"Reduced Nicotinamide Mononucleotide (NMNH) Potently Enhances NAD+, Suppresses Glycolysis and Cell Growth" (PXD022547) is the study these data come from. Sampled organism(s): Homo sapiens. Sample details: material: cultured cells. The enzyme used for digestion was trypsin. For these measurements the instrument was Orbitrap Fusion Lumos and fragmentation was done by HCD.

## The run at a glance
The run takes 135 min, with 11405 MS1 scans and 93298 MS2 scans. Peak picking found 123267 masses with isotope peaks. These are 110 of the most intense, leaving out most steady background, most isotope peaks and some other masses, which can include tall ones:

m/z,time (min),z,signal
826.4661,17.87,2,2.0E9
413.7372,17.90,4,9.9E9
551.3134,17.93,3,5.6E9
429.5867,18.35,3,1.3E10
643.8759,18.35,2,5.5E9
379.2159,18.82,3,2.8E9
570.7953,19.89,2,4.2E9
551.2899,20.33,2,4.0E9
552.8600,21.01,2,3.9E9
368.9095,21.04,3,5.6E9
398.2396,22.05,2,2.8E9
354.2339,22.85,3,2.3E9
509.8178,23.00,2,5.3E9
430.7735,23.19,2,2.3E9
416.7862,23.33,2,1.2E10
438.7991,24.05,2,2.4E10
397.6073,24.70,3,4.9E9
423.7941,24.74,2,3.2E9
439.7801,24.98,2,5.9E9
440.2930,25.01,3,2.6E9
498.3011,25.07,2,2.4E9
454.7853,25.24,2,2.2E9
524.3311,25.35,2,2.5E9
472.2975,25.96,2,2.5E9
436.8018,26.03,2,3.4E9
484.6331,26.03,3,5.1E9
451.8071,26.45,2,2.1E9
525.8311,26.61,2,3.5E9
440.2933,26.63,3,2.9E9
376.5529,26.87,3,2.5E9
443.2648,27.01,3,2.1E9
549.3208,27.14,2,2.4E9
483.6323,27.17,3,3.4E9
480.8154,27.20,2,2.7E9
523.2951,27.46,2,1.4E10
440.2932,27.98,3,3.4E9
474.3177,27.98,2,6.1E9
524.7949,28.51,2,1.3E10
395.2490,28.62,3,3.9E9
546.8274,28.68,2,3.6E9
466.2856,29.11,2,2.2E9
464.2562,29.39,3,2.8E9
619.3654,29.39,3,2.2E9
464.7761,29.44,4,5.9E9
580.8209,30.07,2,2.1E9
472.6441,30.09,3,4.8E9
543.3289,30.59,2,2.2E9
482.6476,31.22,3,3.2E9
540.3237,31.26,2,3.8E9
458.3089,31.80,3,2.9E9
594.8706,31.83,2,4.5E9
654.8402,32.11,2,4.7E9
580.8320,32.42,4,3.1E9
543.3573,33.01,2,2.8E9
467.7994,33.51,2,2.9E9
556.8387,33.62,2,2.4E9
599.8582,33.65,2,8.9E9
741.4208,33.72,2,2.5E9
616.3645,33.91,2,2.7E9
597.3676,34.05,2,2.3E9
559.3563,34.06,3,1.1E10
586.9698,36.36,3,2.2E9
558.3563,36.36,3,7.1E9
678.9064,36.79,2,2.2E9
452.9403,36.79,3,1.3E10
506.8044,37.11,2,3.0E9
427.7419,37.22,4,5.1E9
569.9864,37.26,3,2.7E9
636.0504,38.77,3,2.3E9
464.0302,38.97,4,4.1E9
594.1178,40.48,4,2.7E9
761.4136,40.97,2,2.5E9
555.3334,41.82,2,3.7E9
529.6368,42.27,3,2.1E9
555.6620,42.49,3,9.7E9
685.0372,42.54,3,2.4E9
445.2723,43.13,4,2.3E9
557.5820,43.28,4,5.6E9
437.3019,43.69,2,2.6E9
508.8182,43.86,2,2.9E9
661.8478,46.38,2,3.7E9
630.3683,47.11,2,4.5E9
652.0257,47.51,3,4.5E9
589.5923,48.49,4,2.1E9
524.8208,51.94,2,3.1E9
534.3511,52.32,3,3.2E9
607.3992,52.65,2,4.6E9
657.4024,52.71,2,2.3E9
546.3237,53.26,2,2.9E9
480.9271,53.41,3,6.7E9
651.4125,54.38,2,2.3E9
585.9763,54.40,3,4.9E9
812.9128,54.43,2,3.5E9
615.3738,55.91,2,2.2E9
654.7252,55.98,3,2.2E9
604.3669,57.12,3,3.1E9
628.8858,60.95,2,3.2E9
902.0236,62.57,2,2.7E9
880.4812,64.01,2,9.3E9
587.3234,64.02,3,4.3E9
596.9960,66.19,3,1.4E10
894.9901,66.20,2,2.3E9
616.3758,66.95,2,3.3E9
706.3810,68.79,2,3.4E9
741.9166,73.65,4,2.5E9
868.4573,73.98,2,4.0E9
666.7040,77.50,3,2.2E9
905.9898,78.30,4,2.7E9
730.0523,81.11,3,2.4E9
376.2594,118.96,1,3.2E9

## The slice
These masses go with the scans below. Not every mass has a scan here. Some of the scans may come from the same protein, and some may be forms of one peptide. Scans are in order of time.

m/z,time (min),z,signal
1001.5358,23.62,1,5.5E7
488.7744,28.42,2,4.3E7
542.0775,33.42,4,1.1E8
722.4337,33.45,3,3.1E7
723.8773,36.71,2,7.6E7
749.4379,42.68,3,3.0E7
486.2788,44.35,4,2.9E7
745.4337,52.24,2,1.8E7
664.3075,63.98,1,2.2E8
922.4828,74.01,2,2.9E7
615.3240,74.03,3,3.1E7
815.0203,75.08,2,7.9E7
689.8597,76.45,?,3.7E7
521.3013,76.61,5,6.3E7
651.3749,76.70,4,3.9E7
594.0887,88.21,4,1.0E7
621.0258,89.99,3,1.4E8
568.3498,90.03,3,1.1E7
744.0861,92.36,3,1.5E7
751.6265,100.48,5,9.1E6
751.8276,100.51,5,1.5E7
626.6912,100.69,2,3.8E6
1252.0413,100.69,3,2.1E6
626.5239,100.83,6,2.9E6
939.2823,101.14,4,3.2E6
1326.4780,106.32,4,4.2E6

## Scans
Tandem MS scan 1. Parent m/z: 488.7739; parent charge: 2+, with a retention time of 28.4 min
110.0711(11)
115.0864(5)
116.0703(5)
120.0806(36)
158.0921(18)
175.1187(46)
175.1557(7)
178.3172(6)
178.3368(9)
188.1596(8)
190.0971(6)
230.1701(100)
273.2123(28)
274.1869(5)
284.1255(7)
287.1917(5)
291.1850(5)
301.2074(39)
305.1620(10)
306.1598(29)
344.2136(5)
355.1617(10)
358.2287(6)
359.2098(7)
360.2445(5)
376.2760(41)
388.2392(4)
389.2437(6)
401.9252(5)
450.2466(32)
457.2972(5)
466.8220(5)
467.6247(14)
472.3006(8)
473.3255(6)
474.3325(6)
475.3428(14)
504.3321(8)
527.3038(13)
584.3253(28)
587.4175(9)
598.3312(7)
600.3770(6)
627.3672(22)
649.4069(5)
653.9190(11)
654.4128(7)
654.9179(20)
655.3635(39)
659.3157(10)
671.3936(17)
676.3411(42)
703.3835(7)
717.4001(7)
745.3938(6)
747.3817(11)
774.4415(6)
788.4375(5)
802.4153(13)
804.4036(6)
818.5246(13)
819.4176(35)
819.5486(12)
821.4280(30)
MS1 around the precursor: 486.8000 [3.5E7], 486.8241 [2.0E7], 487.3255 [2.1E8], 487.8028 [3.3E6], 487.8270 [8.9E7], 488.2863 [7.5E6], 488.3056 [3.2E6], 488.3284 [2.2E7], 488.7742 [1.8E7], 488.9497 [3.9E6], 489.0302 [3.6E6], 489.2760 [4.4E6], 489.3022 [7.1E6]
Assigned peaks:
120.0806 immonium F
158.0921 y1-NH3
175.1187 y1
230.1701 tag ion
273.2123 a1
284.1255 internal PEG
301.2074 b1
305.1620 y2-NH3
355.1617 internal PEGA
450.2466 y4
527.3038 b3
584.3253 b4
627.3672 a5
655.3635 b5
659.3157 y6-NH3
676.3411 y6
Possible identities:
* (tmt)-APEGAFR | near certain
From: Ribosome biogenesis protein BMS1 homolog (BMS1, Q14692)

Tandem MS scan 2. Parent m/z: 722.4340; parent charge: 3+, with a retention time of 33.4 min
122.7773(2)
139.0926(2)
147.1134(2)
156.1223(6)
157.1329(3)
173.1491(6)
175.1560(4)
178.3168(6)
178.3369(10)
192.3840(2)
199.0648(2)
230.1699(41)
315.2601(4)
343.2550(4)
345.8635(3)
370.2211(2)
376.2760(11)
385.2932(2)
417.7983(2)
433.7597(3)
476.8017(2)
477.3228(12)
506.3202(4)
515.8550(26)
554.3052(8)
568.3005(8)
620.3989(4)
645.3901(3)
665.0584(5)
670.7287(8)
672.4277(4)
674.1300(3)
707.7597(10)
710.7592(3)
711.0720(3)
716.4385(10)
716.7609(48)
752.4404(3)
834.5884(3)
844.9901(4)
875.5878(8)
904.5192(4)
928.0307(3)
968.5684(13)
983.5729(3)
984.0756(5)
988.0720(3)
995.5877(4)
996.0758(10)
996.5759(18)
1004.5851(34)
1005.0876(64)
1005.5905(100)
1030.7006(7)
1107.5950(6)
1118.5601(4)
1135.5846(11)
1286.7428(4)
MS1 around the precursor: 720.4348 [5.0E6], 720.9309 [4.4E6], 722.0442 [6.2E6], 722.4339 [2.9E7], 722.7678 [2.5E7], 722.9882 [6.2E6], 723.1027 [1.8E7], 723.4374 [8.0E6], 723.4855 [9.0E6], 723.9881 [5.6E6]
Assigned peaks:
230.1699 tag ion
315.2601 a1
343.2550 b1
376.2760 y1
417.7983 y3²⁺
477.3228 y2
506.3202 b2
515.8550 y5²⁺
568.3005 b7²⁺
645.3901 b3-NH3
716.4385 prec-H2O³⁺
716.7609 prec-NH3³⁺
752.4404 y9²⁺
834.5884 y3
844.9901 b10²⁺
1030.7006 y5
1107.5950 a7
1118.5601 b7-NH3
1135.5846 b7
Possible identities:
* (tmt)-LYRETNEPVK(tmt)TK(tmt) | near certain
From: X-ray repair cross-complementing protein 6 (XRCC6, P12956)

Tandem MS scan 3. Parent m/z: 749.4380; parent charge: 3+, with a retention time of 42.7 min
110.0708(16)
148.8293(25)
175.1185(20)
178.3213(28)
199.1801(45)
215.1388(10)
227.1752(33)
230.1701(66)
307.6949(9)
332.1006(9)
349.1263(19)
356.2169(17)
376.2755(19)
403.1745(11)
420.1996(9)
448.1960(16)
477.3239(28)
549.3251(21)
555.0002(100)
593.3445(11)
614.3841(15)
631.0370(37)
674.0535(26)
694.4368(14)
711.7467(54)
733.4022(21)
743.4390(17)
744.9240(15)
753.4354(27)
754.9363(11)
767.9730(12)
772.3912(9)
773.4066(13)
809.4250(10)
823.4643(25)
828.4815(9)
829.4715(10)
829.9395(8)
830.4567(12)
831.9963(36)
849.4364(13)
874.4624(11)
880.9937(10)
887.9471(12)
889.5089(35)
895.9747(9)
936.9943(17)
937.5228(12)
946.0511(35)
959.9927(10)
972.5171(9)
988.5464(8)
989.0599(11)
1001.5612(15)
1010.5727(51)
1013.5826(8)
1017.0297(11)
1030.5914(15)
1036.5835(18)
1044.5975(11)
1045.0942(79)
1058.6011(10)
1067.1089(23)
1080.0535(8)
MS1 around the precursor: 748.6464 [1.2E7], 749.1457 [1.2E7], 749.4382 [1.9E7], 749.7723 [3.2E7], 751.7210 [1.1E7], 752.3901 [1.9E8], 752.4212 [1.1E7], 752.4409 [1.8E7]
Assigned peaks:
175.1185 y1
199.1801 a2
227.1752 b2
230.1701 tag ion
356.2169 b3
631.0370 y12³⁺
674.0535 y13³⁺
694.4368 y8²⁺
711.7467 y14³⁺
743.4390 prec-H2O³⁺
767.9730 y9²⁺
823.4643 y10-NH3²⁺
828.4815 y5-NH3
831.9963 y10²⁺
880.9937 y11-NH3²⁺
889.5089 y11²⁺
937.5228 y12-NH3²⁺
946.0511 y12²⁺
1001.5612 y13-H2O²⁺
1010.5727 y13²⁺
1013.5826 y7-NH3
1030.5914 y7
1036.5835 b14²⁺
1058.6011 y14-NH3²⁺
1067.1089 y14²⁺
Possible identities:
* ILELDQFK(tmt)GQQGQK(tmt)R | near certain
From: X-ray repair cross-complementing protein 6 (XRCC6, P12956)

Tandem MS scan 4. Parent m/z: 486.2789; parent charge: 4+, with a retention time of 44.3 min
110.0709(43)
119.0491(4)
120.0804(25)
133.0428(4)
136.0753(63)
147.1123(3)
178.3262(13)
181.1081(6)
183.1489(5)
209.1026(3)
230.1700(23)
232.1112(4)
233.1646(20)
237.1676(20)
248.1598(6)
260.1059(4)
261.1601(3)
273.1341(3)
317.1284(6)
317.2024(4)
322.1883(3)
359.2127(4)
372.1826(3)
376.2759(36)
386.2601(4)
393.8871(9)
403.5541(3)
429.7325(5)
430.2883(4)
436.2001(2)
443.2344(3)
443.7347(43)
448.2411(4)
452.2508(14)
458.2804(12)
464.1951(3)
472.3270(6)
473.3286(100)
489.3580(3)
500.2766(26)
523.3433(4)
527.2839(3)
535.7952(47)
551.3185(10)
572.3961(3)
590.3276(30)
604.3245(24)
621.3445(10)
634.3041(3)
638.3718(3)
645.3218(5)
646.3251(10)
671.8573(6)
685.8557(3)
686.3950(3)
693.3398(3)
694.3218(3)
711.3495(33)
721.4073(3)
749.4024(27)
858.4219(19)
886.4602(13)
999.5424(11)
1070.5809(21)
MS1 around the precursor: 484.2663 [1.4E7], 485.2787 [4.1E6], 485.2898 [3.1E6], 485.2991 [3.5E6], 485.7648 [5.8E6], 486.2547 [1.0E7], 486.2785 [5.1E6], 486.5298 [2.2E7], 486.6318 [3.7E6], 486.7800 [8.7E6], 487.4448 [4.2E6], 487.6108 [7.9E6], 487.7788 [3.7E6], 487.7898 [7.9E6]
Assigned peaks:
110.0709 immonium H
136.0753 immonium Y
181.1081 internal AH-CO
209.1026 internal AH
230.1700 tag ion
237.1676 y2²⁺
322.1883 internal HLA
359.2127 b1
376.2759 y1
430.2883 a2
443.7347 b5²⁺
458.2804 b2
473.3286 y2
500.2766 b6²⁺
527.2839 b7-NH3²⁺
535.7952 b7²⁺
572.3961 y3
604.3245 b8²⁺
621.3445 b3
685.8557 b9²⁺
721.4073 a4
749.4024 b4
886.4602 b5
999.5424 b6
1070.5809 b7
Possible identities:
* (tmt)-EVYQHLAHYVPK(tmt) | near certain
From: E3 ubiquitin-protein ligase UBR2 (UBR2, Q8IWV8)

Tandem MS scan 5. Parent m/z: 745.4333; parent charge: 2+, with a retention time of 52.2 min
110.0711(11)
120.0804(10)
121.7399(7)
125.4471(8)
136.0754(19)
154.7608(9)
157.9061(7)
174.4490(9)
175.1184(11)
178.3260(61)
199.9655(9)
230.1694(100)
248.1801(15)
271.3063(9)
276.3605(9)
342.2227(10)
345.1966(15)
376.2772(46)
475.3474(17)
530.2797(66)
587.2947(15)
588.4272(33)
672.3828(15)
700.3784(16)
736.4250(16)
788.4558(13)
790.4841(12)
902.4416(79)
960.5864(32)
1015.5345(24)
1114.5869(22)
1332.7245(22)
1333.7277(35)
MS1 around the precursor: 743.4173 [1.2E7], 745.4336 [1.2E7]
Assigned peaks: no assignments
Possible identities: no confident match

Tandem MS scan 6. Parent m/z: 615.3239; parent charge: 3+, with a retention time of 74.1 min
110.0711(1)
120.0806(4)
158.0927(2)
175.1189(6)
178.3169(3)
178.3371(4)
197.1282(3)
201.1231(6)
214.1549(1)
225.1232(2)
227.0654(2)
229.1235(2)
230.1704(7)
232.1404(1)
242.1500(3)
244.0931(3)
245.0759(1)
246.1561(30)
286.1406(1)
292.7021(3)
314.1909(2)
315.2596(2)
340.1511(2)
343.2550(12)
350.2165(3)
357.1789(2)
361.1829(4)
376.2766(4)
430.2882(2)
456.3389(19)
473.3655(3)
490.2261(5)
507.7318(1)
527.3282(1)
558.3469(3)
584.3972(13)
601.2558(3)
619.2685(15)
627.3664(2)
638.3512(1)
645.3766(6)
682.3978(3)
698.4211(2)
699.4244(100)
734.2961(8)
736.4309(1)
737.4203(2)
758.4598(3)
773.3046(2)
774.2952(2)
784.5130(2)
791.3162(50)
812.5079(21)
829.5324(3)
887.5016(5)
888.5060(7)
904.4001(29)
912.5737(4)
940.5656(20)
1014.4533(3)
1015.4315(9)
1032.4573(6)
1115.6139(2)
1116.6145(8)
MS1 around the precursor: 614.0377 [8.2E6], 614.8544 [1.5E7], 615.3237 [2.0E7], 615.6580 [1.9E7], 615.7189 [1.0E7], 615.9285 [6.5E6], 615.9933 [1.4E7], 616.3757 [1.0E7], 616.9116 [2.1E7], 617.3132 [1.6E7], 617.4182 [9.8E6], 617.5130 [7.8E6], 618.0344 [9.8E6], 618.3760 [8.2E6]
Assigned peaks:
158.0927 y1-NH3
175.1189 y1
214.1549 internal LQ-CO
227.0654 internal DE-H2O
230.1704 tag ion
242.1500 internal LQ
244.0931 internal QD
245.0759 internal DE
246.1561 y2
286.1406 internal LGD
315.2596 a1
343.2550 b1
357.1789 internal LQD
361.1829 y3
456.3389 b2
490.2261 y4
507.7318 y9-H2O²⁺
584.3972 b3
601.2558 y5-H2O
619.2685 y5
682.3978 b4-NH3
699.4244 b4
734.2961 y6
773.3046 y7-H2O
774.2952 y7-NH3
784.5130 a5
791.3162 y7
812.5079 b5
904.4001 y8
912.5737 a6
940.5656 b6
1014.4533 y9-H2O
1015.4315 y9-NH3
1032.4573 y9
Possible identities:
* (tmt)-LLQDLQLGDEEDAR | near certain
From: Ribosome biogenesis protein BMS1 homolog (BMS1, Q14692)

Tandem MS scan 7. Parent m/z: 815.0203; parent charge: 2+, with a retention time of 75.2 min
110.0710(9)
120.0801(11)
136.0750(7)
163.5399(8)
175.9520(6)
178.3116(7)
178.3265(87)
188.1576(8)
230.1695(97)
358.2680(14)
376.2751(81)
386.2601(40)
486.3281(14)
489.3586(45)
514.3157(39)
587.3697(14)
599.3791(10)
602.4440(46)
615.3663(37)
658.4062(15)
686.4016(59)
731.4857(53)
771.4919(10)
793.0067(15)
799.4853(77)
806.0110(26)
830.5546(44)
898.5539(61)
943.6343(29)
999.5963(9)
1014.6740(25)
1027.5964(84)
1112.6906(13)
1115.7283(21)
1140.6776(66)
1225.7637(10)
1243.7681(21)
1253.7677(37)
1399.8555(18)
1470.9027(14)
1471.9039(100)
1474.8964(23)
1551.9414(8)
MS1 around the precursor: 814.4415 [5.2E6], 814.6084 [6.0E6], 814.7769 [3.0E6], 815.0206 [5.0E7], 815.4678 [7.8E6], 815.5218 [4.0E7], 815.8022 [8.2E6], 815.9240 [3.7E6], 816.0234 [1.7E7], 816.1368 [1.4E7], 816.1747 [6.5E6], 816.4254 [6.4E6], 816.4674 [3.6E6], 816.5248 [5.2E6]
Assigned peaks:
120.0801 immonium F
136.0750 immonium Y
230.1695 tag ion
376.2751 y1
489.3586 y2
731.4857 b3
799.4853 y4
806.0110 prec-H2O²⁺
830.5546 b4
898.5539 y5
1112.6906 a6
1140.6776 b6
1225.7637 a7
1253.7677 b7
Possible identities:
* (tmt)-SK(tmt)GVYFIK(tmt) | likely
From: Dynein axonemal heavy chain 17 (DNAH17, Q9UFH2), if the peptide is right

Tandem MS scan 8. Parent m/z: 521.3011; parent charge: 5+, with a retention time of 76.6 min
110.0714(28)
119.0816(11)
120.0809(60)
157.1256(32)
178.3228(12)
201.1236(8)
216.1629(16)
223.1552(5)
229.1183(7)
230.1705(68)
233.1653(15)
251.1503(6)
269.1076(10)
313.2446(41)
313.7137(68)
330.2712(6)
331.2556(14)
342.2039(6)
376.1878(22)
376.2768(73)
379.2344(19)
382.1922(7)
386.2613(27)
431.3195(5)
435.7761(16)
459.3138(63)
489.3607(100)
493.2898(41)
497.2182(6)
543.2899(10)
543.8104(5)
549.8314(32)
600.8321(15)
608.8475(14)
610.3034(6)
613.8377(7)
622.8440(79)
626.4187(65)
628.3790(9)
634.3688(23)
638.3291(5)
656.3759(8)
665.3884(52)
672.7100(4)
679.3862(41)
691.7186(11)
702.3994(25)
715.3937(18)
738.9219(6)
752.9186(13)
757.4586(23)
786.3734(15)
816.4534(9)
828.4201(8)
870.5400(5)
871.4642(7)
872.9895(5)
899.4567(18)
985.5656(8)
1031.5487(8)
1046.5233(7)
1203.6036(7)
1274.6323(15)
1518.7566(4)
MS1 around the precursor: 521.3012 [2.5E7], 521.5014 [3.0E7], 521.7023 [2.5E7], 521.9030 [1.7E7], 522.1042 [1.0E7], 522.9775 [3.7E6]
Assigned peaks:
110.0714 immonium H
120.0809 immonium F
201.1236 internal DL-CO
223.1552 internal HL-CO
229.1183 internal DL
230.1705 tag ion
251.1503 internal HL
269.1076 internal MH
313.7137 y3²⁺
342.2039 internal LDL
376.1878 internal FLD
376.2768 y1
379.2344 y4²⁺
382.1922 internal LMH
431.3195 a2
435.7761 y5²⁺
459.3138 b2
489.3607 y2
493.2898 y6²⁺
497.2182 internal DLMH
543.8104 b8²⁺
549.8314 y7²⁺
613.8377 b10-H2O²⁺
622.8440 b10²⁺
626.4187 y3
634.3688 y14³⁺
672.7100 y15³⁺
679.3862 b11²⁺
691.7186 y16³⁺
702.3994 b5
715.3937 y17³⁺
752.9186 b12²⁺
757.4586 y4
816.4534 y12²⁺
870.5400 y5
985.5656 y6
Possible identities:
* TK(tmt)AGDLRDTGIFLDLMHLK(tmt) | near certain
From: X-ray repair cross-complementing protein 6 (XRCC6, P12956)

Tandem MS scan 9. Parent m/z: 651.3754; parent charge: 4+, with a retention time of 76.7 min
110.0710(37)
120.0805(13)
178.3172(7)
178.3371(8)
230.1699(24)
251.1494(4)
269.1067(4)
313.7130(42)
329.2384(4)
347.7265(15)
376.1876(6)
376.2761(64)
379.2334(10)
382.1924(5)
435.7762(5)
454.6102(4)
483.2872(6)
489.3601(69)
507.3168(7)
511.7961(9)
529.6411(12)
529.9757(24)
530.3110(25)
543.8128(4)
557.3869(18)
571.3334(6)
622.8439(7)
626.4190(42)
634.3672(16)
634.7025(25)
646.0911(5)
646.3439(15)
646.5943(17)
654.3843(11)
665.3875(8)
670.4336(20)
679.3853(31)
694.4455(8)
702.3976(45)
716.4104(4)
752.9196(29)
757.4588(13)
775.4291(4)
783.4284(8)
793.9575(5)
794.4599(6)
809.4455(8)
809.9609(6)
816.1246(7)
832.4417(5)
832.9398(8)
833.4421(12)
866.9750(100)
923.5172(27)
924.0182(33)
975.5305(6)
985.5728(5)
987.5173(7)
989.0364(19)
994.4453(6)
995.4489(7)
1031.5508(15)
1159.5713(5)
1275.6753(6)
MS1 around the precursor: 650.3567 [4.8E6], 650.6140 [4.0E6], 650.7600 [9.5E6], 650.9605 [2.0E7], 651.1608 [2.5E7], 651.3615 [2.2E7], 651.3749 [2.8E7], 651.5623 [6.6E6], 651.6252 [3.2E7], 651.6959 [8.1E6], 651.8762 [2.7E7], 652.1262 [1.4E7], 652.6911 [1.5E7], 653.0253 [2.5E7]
The same neutral mass as scan 8, at another charge and at about the same time. The peaks in common include scan 8's y2, y3, y3²⁺, y4, y4²⁺, y5²⁺, y6 and y14³⁺.
Assigned peaks:
110.0710 immonium H
120.0805 immonium F
230.1699 tag ion
251.1494 internal HL
269.1067 internal MH
313.7130 y3²⁺
376.1876 internal FLD
376.2761 y1
379.2334 y4²⁺
382.1924 internal LMH
435.7762 y5²⁺
489.3601 y2
543.8128 b8²⁺
622.8439 b10²⁺
626.4190 y3
634.3672 y14³⁺
634.7025 y14³⁺+i
679.3853 b11²⁺
702.3976 b5
752.9196 b12²⁺
757.4588 y4
866.9750 b14²⁺
923.5172 b15²⁺
924.0182 b15²⁺+i
985.5728 y6
989.0364 b16²⁺
Possible identities:
* TK(tmt)AGDLRDTGIFLDLMHLK(tmt) | near certain
From: X-ray repair cross-complementing protein 6 (XRCC6, P12956)

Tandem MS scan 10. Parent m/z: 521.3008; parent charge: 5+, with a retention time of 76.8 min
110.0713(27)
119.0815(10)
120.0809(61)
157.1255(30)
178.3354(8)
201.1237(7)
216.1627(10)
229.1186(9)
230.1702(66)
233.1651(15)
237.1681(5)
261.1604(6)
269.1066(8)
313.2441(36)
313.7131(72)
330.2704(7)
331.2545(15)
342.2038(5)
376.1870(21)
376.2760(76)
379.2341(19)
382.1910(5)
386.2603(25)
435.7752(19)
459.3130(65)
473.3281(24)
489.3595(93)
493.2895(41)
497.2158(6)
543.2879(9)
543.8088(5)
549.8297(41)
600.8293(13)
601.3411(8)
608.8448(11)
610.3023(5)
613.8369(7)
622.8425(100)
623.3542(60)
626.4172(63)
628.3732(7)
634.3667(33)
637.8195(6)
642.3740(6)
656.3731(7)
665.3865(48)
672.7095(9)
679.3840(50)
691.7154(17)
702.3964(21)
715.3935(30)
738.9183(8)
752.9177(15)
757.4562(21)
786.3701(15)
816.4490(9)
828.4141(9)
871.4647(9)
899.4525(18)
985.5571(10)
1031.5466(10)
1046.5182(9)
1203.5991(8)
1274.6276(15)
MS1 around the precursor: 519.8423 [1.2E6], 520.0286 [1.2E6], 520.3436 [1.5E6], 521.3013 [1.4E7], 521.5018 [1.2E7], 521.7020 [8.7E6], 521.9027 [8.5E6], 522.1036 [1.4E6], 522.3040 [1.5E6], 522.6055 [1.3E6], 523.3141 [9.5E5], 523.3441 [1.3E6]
Same precursor as scan 8 and at about the same time. Recurring here: scan 8's y5²⁺, y6²⁺, y7²⁺, y12²⁺, y14³⁺, y15³⁺, y16³⁺ and y17³⁺.
Assigned peaks:
110.0713 immonium H
120.0809 immonium F
201.1237 internal DL-CO
229.1186 internal DL
230.1702 tag ion
233.1651 internal IF-CO
261.1604 internal IF
269.1066 internal MH
313.7131 y3²⁺
342.2038 internal LDL
376.1870 internal FLD
376.2760 y1
379.2341 y4²⁺
382.1910 internal LMH
435.7752 y5²⁺
459.3130 b2
489.3595 y2
493.2895 y6²⁺
497.2158 internal DLMH
543.8088 b8²⁺
549.8297 y7²⁺
613.8369 b10-H2O²⁺
622.8425 b10²⁺
626.4172 y3
634.3667 y14³⁺
672.7095 y15³⁺
679.3840 b11²⁺
691.7154 y16³⁺
702.3964 b5
715.3935 y17³⁺
752.9177 b12²⁺
757.4562 y4
816.4490 y12²⁺
Possible identities:
* TK(tmt)AGDLRDTGIFLDLMHLK(tmt) | near certain
From: X-ray repair cross-complementing protein 6 (XRCC6, P12956)

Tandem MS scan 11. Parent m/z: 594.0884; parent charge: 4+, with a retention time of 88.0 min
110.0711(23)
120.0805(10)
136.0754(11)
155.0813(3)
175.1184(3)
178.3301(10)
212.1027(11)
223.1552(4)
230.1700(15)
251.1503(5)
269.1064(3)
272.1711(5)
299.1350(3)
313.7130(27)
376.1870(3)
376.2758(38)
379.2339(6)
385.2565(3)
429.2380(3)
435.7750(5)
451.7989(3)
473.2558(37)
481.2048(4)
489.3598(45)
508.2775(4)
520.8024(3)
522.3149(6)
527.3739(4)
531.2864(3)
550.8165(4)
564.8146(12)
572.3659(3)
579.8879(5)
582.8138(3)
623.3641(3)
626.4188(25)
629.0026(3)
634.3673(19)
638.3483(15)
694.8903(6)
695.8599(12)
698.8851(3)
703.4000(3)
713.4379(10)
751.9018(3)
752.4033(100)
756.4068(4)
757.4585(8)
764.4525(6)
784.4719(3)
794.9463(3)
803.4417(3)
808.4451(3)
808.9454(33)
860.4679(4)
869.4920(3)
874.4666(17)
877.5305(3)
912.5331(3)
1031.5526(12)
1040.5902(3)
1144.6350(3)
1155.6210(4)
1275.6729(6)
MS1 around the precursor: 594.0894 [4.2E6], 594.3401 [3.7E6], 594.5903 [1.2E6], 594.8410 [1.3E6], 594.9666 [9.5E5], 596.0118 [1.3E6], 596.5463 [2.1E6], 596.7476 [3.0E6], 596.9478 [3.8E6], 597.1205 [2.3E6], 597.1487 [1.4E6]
Relative to scan 10, the neutral mass is about 229.14 Da lighter. The peaks in common include that scan's y1, y2, y3, y3²⁺, y4, y4²⁺, y5²⁺ and y14³⁺. Moved by the same mass, divided by the ion's charge: scan 10's b5 to 473.2558 (b3 here), b8²⁺ to 429.2380 (b6²⁺ here), b10²⁺ to 508.2775 (b8²⁺ here), b11²⁺ to 564.8146 (b9²⁺ here), b12²⁺ to 638.3483 (b10²⁺ here).
Assigned peaks:
110.0711 immonium H
120.0805 immonium F
223.1552 internal HL-CO
230.1700 tag ion
251.1503 internal HL
269.1064 internal MH
313.7130 y3²⁺
376.1870 internal FLD
376.2758 y1
379.2339 y4²⁺
429.2380 b6²⁺
435.7750 y5²⁺
473.2558 b3
489.3598 y2
508.2775 b8²⁺
564.8146 b9²⁺
623.3641 y8²⁺
626.4188 y3
629.0026 b15³⁺
634.3673 y14³⁺
638.3483 b10²⁺
694.8903 b11²⁺
752.4033 b12²⁺
757.4585 y4
808.9454 b13²⁺
874.4666 b14²⁺
Possible identities:
* (tmt)-AGDLRDTGIFLDLMHLK(tmt) | near certain
From: X-ray repair cross-complementing protein 6 (XRCC6, P12956)

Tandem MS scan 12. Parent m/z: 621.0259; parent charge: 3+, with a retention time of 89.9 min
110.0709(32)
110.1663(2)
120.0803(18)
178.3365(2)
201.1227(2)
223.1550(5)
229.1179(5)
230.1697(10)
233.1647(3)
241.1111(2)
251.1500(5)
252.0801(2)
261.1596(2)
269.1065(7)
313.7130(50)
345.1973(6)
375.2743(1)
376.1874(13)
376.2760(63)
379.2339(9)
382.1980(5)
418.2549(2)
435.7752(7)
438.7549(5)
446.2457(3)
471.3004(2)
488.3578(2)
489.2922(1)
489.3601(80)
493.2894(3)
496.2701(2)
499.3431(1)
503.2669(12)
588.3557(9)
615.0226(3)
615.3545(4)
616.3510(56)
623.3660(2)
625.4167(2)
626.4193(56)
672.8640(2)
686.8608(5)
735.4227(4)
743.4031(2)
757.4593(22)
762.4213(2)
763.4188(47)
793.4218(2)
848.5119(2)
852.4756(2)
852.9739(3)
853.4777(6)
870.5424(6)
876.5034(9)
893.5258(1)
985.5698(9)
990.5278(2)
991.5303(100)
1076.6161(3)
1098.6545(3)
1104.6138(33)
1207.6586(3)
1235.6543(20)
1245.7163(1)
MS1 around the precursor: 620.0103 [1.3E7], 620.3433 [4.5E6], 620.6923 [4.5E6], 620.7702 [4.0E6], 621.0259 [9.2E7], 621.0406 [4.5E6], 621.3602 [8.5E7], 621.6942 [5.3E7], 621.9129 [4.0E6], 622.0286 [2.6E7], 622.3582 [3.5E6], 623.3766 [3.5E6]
Against scan 11, this peptide measures about 512.27 Da lighter. The peaks in common include scan 11's y1, y2, y3, y3²⁺, y4, y4²⁺, y5²⁺ and y8²⁺.
Assigned peaks:
110.0709 immonium H
120.0803 immonium F
201.1227 internal LD-CO
223.1550 internal HL-CO
229.1179 internal LD
230.1697 tag ion
233.1647 internal IF-CO
241.1111 internal MH-CO
251.1500 internal HL
261.1596 internal IF
269.1065 internal MH
313.7130 y3²⁺
345.1973 b1
376.1874 internal FLD
376.2760 y1
379.2339 y4²⁺
418.2549 a2
435.7752 y5²⁺
446.2457 b2
489.3601 y2
493.2894 y6²⁺
503.2669 b3
588.3557 a4
615.0226 prec-H2O³⁺
615.3545 prec-NH3³⁺
616.3510 b4
623.3660 y8²⁺
626.4193 y3
686.8608 b10²⁺
735.4227 a5
743.4031 b11²⁺
757.4593 y4
763.4188 b5
848.5119 a6
870.5424 y5
876.5034 b6
985.5698 y6
991.5303 b7
1076.6161 a8
1098.6545 y7
1104.6138 b8
1207.6586 a9
1235.6543 b9
1245.7163 y8
Possible identities:
* (tmt)-DTGIFLDLMHLK(tmt) | near certain
From: X-ray repair cross-complementing protein 6 (XRCC6, P12956)

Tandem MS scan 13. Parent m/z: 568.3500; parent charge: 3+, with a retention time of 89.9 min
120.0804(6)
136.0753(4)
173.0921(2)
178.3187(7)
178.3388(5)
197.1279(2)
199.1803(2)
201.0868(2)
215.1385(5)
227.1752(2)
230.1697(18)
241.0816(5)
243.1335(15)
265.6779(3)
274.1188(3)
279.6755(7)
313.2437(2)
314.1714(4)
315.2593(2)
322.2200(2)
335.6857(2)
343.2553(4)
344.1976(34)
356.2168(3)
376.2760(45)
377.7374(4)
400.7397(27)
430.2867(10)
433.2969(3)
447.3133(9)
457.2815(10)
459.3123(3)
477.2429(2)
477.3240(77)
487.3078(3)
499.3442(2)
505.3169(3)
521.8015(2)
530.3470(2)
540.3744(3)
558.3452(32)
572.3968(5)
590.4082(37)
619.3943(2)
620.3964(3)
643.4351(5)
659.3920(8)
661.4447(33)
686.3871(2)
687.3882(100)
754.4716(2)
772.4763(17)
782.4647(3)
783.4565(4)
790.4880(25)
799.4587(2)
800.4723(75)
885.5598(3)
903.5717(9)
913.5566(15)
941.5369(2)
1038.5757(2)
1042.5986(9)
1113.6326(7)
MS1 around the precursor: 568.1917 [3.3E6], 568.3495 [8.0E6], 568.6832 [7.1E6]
Assigned peaks:
173.0921 internal EA-CO
197.1279 internal LT-H2O
199.1803 internal LL-CO
201.0868 internal EA
215.1385 internal LT
227.1752 internal LL
230.1697 tag ion
243.1335 internal EL
279.6755 b2²⁺
314.1714 internal LEA
322.2200 y4-H2O²⁺
335.6857 b3-NH3²⁺
344.1976 b3²⁺
356.2168 internal ELL
376.2760 y1
400.7397 b4²⁺
430.2867 b1
457.2815 b5²⁺
459.3123 y2-H2O
477.3240 y2
521.8015 b6²⁺
530.3470 a2
558.3452 b2
572.3968 y3-H2O
590.4082 y3
643.4351 y4-H2O
659.3920 a3
661.4447 y4
687.3882 b3
772.4763 y5-H2O
782.4647 b4-H2O
790.4880 y5
800.4723 b4
885.5598 y6-H2O
903.5717 y6
913.5566 b5
1042.5986 b6
1113.6326 b7
Possible identities:
* (tmt)-K(lac)QELLEALTK(tmt) | likely
From: X-ray repair cross-complementing protein 6 (XRCC6, P12956), if the peptide is right

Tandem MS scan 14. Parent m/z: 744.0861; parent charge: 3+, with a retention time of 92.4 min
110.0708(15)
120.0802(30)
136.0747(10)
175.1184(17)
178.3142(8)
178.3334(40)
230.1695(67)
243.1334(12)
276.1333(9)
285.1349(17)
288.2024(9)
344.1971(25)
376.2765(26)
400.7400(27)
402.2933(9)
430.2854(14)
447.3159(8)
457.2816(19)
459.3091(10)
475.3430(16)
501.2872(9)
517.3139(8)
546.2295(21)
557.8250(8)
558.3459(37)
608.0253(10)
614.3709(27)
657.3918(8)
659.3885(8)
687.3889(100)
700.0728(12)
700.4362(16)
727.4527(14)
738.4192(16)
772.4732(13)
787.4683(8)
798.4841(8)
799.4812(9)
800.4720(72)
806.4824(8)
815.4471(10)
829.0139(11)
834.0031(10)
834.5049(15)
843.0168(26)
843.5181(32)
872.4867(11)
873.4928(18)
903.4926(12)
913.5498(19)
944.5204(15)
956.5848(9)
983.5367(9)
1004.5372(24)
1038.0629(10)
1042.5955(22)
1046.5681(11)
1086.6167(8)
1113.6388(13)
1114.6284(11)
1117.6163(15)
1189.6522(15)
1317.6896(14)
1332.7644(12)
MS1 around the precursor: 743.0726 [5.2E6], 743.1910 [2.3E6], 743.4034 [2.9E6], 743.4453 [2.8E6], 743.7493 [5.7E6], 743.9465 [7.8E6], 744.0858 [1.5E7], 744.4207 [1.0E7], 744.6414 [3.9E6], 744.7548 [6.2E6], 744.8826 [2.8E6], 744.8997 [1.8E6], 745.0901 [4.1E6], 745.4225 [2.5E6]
Assigned peaks:
110.0708 immonium H
120.0802 immonium F
230.1695 tag ion
243.1334 internal EL
276.1333 internal FQ
285.1349 internal HF
344.1971 b3²⁺
400.7400 b4²⁺
402.2933 a1
430.2854 b1
457.2816 b5²⁺
546.2295 y4
558.3459 b2
659.3885 a3
687.3889 b3
738.4192 prec-NH3³⁺
772.4732 a4
800.4720 b4
834.0031 b10-H2O²⁺
834.5049 b10-NH3²⁺
843.0168 b10²⁺
843.5181 b10²⁺+i
903.4926 y5
913.5498 b5
1004.5372 y6
1042.5955 b6
1113.6388 b7
1117.6163 y7
1317.6896 y9
Possible identities:
* (tmt)-K(lac)QELLEALTK(tmt)HFQD | likely
From: X-ray repair cross-complementing protein 6 (XRCC6, P12956), if the peptide is right

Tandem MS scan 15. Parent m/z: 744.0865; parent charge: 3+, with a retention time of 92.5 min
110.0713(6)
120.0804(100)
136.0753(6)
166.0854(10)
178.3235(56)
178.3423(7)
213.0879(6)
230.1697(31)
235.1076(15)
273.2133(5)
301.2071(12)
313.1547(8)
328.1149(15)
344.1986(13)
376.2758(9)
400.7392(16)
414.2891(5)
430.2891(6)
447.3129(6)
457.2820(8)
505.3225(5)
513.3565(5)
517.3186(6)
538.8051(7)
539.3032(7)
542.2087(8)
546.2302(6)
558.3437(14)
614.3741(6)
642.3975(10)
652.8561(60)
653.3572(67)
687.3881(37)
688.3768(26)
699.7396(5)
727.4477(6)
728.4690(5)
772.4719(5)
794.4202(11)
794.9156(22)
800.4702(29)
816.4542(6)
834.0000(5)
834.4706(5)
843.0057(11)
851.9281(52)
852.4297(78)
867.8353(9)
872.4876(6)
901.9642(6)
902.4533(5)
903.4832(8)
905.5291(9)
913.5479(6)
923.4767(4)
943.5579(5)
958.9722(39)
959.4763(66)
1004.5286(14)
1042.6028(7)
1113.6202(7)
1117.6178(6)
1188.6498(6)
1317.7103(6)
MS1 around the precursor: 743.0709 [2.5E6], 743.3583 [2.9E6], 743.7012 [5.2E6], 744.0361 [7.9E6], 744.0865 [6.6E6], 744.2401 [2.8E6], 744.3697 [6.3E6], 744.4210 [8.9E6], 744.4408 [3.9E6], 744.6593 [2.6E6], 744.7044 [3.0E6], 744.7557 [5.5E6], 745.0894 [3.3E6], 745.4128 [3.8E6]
Assigned peaks:
110.0713 immonium H
120.0804 immonium F
230.1697 tag ion
344.1986 b3²⁺
400.7392 b4²⁺
430.2891 b1
457.2820 b5²⁺
546.2302 y4
558.3437 b2
687.3881 b3
772.4719 a4
800.4702 b4
834.0000 b10-H2O²⁺
843.0057 b10²⁺
903.4832 y5
913.5479 b5
1004.5286 y6
1042.6028 b6
1113.6202 b7
1117.6178 y7
1188.6498 y8
1317.7103 y9
Possible identities:
* (tmt)-K(lac)QELLEALTK(tmt)HFQD | likely
From: X-ray repair cross-complementing protein 6 (XRCC6, P12956), if the peptide is right

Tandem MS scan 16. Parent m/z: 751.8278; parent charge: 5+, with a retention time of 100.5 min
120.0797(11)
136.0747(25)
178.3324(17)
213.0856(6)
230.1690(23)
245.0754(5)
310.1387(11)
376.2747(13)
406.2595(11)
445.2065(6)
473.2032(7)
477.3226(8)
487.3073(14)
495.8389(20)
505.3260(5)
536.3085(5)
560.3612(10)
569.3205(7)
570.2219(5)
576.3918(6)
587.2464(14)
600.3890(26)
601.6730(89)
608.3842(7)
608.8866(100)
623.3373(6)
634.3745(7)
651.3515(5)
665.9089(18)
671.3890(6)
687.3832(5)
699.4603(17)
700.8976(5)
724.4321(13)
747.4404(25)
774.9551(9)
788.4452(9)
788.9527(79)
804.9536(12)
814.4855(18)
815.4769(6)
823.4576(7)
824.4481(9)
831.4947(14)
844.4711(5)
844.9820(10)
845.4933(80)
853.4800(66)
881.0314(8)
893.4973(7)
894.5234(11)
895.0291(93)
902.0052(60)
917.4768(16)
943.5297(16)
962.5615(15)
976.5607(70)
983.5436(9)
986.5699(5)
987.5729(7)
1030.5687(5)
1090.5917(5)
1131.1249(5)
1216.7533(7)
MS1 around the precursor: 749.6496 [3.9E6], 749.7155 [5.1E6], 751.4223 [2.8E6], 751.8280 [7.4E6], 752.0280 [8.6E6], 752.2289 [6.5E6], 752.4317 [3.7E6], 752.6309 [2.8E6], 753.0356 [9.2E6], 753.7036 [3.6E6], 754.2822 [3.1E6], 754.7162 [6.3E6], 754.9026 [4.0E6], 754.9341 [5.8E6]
Assigned peaks:
120.0797 immonium F
136.0747 immonium Y
213.0856 internal PD
230.1690 tag ion
245.0754 internal DE
310.1387 internal PPD
376.2747 y1
406.2595 y7³⁺
473.2032 internal YPPD
477.3226 y2
487.3073 b3
495.8389 y5²⁺
560.3612 y6²⁺
569.3205 y11³⁺
576.3918 y3
587.2464 internal PPDYN
600.3890 b4
601.6730 y12³⁺
608.8866 y7²⁺
634.3745 internal EFK(tmt)
665.9089 y8²⁺
699.4603 b5
724.4321 b9²⁺
747.4404 y9²⁺
788.9527 b10²⁺
804.9536 y10²⁺
814.4855 b6
844.4711 y11-H2O²⁺
845.4933 b11²⁺
853.4800 y11²⁺
893.4973 y12-NH3²⁺
895.0291 b12²⁺
902.0052 y12²⁺
943.5297 b7
976.5607 b13²⁺
983.5436 y13²⁺
1090.5917 b8
1131.1249 b16²⁺
Possible identities:
* (tmt)-LGSLVDEFK(tmt)ELVYPPDYNPEGK(tmt)VTK(tmt) with an M+1 precursor | near certain
From: X-ray repair cross-complementing protein 6 (XRCC6, P12956)

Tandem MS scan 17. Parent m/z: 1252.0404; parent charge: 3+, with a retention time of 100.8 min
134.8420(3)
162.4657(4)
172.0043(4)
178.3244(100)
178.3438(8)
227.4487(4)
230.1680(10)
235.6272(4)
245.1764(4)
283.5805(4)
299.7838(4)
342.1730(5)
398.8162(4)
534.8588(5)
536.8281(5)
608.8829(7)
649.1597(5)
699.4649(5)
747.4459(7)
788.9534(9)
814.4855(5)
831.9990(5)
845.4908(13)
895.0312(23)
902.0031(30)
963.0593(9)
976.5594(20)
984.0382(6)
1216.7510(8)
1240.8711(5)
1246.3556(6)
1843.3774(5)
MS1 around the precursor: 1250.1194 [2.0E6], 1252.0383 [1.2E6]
Assigned peaks:
230.1680 tag ion
608.8829 y7²⁺
699.4649 b5
747.4459 y9²⁺
788.9534 b10²⁺
814.4855 b6
845.4908 b11²⁺
895.0312 b12²⁺
902.0031 y12²⁺
976.5594 b13²⁺
1216.7510 y7
1246.3556 prec-NH3³⁺
Possible identities:
* (tmt)-LGSLVDEFK(tmt)ELVYPPDYNPEGK(tmt)VTK(tmt) | very likely
From: X-ray repair cross-complementing protein 6 (XRCC6, P12956)

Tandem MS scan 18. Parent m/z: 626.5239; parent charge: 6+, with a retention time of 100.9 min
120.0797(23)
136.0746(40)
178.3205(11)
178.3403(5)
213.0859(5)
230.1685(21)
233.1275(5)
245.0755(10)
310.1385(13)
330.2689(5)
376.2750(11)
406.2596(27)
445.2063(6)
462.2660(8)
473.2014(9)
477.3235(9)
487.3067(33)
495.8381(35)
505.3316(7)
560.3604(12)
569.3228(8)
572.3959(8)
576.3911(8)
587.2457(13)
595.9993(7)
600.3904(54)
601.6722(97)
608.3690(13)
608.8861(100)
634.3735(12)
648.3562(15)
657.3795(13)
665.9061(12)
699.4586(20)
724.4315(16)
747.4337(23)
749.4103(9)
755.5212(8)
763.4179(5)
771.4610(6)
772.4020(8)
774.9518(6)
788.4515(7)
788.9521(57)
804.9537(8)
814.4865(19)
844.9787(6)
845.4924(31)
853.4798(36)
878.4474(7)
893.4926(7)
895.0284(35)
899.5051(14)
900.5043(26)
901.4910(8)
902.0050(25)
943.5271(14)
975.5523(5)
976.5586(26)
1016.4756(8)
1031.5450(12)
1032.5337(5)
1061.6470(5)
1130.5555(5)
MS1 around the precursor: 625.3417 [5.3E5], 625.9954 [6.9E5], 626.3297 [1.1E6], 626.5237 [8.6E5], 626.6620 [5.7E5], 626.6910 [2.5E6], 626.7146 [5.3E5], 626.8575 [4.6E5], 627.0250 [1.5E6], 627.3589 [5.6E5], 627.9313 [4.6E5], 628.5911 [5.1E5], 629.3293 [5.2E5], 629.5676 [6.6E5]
The same neutral mass as scan 17, in a different charge state and at about the same time. Recurring here: that scan's b6, b10²⁺, b11²⁺, b12²⁺, b13²⁺, y7²⁺, y9²⁺ and y12²⁺.
Assigned peaks:
120.0797 immonium F
136.0746 immonium Y
213.0859 internal PD
230.1685 tag ion
245.0755 internal DE
310.1385 internal PPD
376.2750 y1
406.2596 y7³⁺
473.2014 internal YPPD
477.3235 y2
487.3067 b3
495.8381 y5²⁺
505.3316 internal FK(tmt)
560.3604 y6²⁺
569.3228 y11³⁺
572.3959 a4
576.3911 y3
587.2457 internal PPDYN
600.3904 b4
601.6722 y12³⁺
608.8861 y7²⁺
634.3735 internal EFK(tmt)
665.9061 y8²⁺
699.4586 b5
724.4315 b9²⁺
747.4337 y9²⁺
763.4179 internal EFK(tmt)E
788.9521 b10²⁺
804.9537 y10²⁺
814.4865 b6
845.4924 b11²⁺
853.4798 y11²⁺
893.4926 y12-NH3²⁺
895.0284 b12²⁺
902.0050 y12²⁺
943.5271 b7
976.5586 b13²⁺
Possible identities:
* (tmt)-LGSLVDEFK(tmt)ELVYPPDYNPEGK(tmt)VTK(tmt) | near certain
From: X-ray repair cross-complementing protein 6 (XRCC6, P12956)

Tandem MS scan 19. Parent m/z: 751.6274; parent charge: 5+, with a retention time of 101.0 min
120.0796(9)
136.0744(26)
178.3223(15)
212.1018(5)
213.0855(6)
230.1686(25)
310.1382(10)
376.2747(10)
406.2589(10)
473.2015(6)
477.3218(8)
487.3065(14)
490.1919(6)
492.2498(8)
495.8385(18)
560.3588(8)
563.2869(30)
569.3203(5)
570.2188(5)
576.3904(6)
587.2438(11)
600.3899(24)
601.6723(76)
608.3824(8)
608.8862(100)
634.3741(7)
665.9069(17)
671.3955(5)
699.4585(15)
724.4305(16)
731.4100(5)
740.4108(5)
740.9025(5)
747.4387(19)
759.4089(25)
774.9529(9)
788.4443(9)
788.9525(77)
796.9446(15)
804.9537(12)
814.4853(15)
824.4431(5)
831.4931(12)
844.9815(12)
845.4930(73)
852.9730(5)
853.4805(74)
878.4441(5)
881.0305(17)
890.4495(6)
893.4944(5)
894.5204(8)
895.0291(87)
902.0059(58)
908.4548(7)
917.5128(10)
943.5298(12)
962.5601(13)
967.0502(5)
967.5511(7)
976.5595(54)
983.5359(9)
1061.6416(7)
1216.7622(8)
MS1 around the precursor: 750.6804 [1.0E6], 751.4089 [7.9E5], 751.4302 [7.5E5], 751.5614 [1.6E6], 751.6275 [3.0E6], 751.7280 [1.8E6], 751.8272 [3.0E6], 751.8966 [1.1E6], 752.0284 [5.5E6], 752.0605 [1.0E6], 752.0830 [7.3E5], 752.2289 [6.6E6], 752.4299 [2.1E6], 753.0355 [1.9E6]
Same neutral mass as scan 18, at another charge and at about the same time. Recurring here: scan 18's y7³⁺, y8²⁺, y9²⁺, y10²⁺, y11²⁺, y11³⁺, y12²⁺ and y12³⁺.
Assigned peaks:
120.0796 immonium F
136.0744 immonium Y
212.1018 internal NP
213.0855 internal PD
230.1686 tag ion
310.1382 internal PPD
376.2747 y1
406.2589 y7³⁺
473.2015 internal YPPD
477.3218 y2
487.3065 b3
490.1919 internal PDYN
495.8385 y5²⁺
560.3588 y6²⁺
569.3203 y11³⁺
576.3904 y3
587.2438 internal PPDYN
600.3899 b4
601.6723 y12³⁺
608.8862 y7²⁺
634.3741 internal EFK(tmt)
665.9069 y8²⁺
699.4585 b5
724.4305 b9²⁺
747.4387 y9²⁺
788.9525 b10²⁺
804.9537 y10²⁺
814.4853 b6
845.4930 b11²⁺
853.4805 y11²⁺
893.4944 y12-NH3²⁺
895.0291 b12²⁺
902.0059 y12²⁺
943.5298 b7
967.5511 b13-H2O²⁺
976.5595 b13²⁺
983.5359 y13²⁺
1216.7622 y7
Possible identities:
* (tmt)-LGSLVDEFK(tmt)ELVYPPDYNPEGK(tmt)VTK(tmt) | near certain
From: X-ray repair cross-complementing protein 6 (XRCC6, P12956)

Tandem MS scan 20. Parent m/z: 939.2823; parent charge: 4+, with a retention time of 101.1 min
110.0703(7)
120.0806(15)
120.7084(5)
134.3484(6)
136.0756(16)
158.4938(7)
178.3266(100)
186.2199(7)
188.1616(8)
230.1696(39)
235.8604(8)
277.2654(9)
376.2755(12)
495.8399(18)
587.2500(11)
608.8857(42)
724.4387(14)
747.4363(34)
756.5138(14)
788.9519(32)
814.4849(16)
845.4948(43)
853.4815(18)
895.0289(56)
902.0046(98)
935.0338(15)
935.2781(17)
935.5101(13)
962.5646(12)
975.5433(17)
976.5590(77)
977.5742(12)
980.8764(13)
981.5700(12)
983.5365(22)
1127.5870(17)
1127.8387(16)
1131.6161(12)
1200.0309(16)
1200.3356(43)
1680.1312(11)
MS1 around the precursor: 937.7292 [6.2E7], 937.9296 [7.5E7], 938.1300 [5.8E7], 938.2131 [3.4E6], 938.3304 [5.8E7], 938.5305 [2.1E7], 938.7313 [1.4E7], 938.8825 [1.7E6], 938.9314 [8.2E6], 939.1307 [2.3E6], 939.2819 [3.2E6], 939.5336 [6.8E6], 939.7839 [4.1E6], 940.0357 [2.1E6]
The same neutral mass as scan 18, at another charge and at about the same time. The peaks in common include scan 18's b12²⁺, b13²⁺, y1, y5²⁺, y7²⁺, y9²⁺, y11²⁺ and y12²⁺.
Assigned peaks:
120.0806 immonium F
136.0756 immonium Y
230.1696 tag ion
376.2755 y1
495.8399 y5²⁺
608.8857 y7²⁺
747.4363 y9²⁺
788.9519 b10²⁺
814.4849 b6
845.4948 b11²⁺
853.4815 y11²⁺
895.0289 b12²⁺
902.0046 y12²⁺
935.0338 prec-NH3⁴⁺
935.2781 prec-NH3⁴⁺+i
976.5590 b13²⁺
980.8764 y19³⁺
983.5365 y13²⁺
Possible identities:
* (tmt)-LGSLVDEFK(tmt)ELVYPPDYNPEGK(tmt)VTK(tmt) | very likely
From: X-ray repair cross-complementing protein 6 (XRCC6, P12956)

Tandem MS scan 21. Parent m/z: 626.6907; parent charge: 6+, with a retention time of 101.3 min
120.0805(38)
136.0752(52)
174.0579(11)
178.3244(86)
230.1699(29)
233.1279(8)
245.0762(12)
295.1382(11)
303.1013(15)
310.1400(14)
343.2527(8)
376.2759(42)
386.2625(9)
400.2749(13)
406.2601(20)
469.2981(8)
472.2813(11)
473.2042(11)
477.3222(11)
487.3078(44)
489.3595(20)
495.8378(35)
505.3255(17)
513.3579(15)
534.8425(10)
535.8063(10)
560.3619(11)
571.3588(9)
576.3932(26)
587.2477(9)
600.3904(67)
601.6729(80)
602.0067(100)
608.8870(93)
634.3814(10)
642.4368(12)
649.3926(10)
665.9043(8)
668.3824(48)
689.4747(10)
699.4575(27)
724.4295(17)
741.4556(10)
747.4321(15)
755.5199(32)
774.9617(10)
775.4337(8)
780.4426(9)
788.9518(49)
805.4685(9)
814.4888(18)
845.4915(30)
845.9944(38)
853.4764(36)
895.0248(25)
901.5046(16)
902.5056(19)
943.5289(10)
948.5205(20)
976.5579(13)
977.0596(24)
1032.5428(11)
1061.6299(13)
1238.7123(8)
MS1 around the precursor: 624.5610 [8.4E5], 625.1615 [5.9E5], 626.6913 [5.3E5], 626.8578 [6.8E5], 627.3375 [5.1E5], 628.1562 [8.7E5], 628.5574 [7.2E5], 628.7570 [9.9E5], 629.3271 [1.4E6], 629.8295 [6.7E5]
Assigned peaks:
120.0805 immonium F
136.0752 immonium Y
230.1699 tag ion
245.0762 internal DE
310.1400 internal PPD
343.2527 b1
376.2759 y1
400.2749 b2
406.2601 y7³⁺
469.2981 b3-H2O
473.2042 internal YPPD
477.3222 y2
487.3078 b3
495.8378 y5²⁺
560.3619 y6²⁺
576.3932 y3
587.2477 internal PPDYN
600.3904 b4
601.6729 y12³⁺
602.0067 y12³⁺+i
608.8870 y7²⁺
665.9043 y8²⁺
699.4575 b5
724.4295 b9²⁺
747.4321 y9²⁺
780.4426 b10-NH3²⁺
788.9518 b10²⁺
814.4888 b6
845.4915 b11²⁺
845.9944 b11²⁺+i
853.4764 y11²⁺
895.0248 b12²⁺
943.5289 b7
976.5579 b13²⁺
977.0596 b13²⁺+i
Possible identities:
* (tmt)-LGSLVDEFK(tmt)ELVYPPDYNPEGK(tmt)VTK(tmt) with an M+1 precursor | near certain
From: X-ray repair cross-complementing protein 6 (XRCC6, P12956)

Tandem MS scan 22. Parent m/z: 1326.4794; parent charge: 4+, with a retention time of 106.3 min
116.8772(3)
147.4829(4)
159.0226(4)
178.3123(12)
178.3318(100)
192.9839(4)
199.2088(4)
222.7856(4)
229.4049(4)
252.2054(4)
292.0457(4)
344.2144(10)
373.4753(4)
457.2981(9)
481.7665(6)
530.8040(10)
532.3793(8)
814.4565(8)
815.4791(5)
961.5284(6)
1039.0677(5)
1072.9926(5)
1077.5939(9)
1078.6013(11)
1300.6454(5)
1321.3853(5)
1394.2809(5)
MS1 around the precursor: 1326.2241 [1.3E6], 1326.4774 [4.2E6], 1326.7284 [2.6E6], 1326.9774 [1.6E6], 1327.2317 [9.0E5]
Assigned peaks:
344.2144 b1
457.2981 b2
481.7665 y6-H2O²⁺
532.3793 y2
961.5284 b6
1077.5939 y7
1078.6013 y7+i
Possible identities:
* (tmt)-NIPPYFVALVPQEEELDDQK(tmt)IQVTPPGFQLVFLPFADDK(tmt)R with an M+2 precursor | toss-up
From: X-ray repair cross-complementing protein 6 (XRCC6, P12956), if the peptide is right

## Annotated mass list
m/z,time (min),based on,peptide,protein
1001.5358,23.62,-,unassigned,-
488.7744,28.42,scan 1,(tmt)-APEGAFR,BMS1
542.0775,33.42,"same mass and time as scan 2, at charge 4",(tmt)-LYRETNEPVK(tmt)TK(tmt),XRCC6
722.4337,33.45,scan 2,(tmt)-LYRETNEPVK(tmt)TK(tmt),XRCC6
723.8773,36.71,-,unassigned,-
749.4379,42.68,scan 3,ILELDQFK(tmt)GQQGQK(tmt)R,XRCC6
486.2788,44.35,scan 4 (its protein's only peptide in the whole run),(tmt)-EVYQHLAHYVPK(tmt),UBR2 (rests on one peptide)
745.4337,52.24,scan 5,unassigned,-
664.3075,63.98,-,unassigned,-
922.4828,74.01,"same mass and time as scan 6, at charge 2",(tmt)-LLQDLQLGDEEDAR,BMS1
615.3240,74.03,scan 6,(tmt)-LLQDLQLGDEEDAR,BMS1
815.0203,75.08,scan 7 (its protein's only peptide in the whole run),(tmt)-SK(tmt)GVYFIK(tmt) (uncertain),"DNAH17, if the peptide is right (rests on one peptide)"
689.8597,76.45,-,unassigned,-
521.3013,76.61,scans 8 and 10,TK(tmt)AGDLRDTGIFLDLMHLK(tmt),XRCC6
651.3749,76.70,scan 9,TK(tmt)AGDLRDTGIFLDLMHLK(tmt),XRCC6
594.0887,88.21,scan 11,(tmt)-AGDLRDTGIFLDLMHLK(tmt),XRCC6
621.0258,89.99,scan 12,(tmt)-DTGIFLDLMHLK(tmt),XRCC6
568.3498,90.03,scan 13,(tmt)-K(lac)QELLEALTK(tmt) (uncertain),"XRCC6, if the peptide is right"
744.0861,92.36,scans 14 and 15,(tmt)-K(lac)QELLEALTK(tmt)HFQD (uncertain),"XRCC6, if the peptide is right"
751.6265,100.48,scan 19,(tmt)-LGSLVDEFK(tmt)ELVYPPDYNPEGK(tmt)VTK(tmt),XRCC6
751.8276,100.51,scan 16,(tmt)-LGSLVDEFK(tmt)ELVYPPDYNPEGK(tmt)VTK(tmt) with an M+1 precursor,XRCC6
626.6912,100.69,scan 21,(tmt)-LGSLVDEFK(tmt)ELVYPPDYNPEGK(tmt)VTK(tmt) with an M+1 precursor,XRCC6
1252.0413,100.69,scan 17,(tmt)-LGSLVDEFK(tmt)ELVYPPDYNPEGK(tmt)VTK(tmt),XRCC6
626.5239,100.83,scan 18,(tmt)-LGSLVDEFK(tmt)ELVYPPDYNPEGK(tmt)VTK(tmt),XRCC6
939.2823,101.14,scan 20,(tmt)-LGSLVDEFK(tmt)ELVYPPDYNPEGK(tmt)VTK(tmt),XRCC6
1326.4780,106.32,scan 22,(tmt)-NIPPYFVALVPQEEELDDQK(tmt)IQVTPPGFQLVFLPFADDK(tmt)R with an M+2 precursor (uncertain),"XRCC6, if the peptide is right"

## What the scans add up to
- Scans 1 and 6: 2 peptides of Ribosome biogenesis protein BMS1 homolog (BMS1, Q14692). These scans cover residues 25-38 and 1077-1083 of its 1282 residues.
- Scans 2, 3, 8, 9, 10, 11, 12, 16, 17, 18, 19, 20 and 21: 6 peptides of X-ray repair cross-complementing protein 6 (XRCC6, P12956). These scans cover residues 116-130, 188-206, 288-299 and 518-542 of its 609 residues. Scans 13, 14, 15 and 22 may belong here too.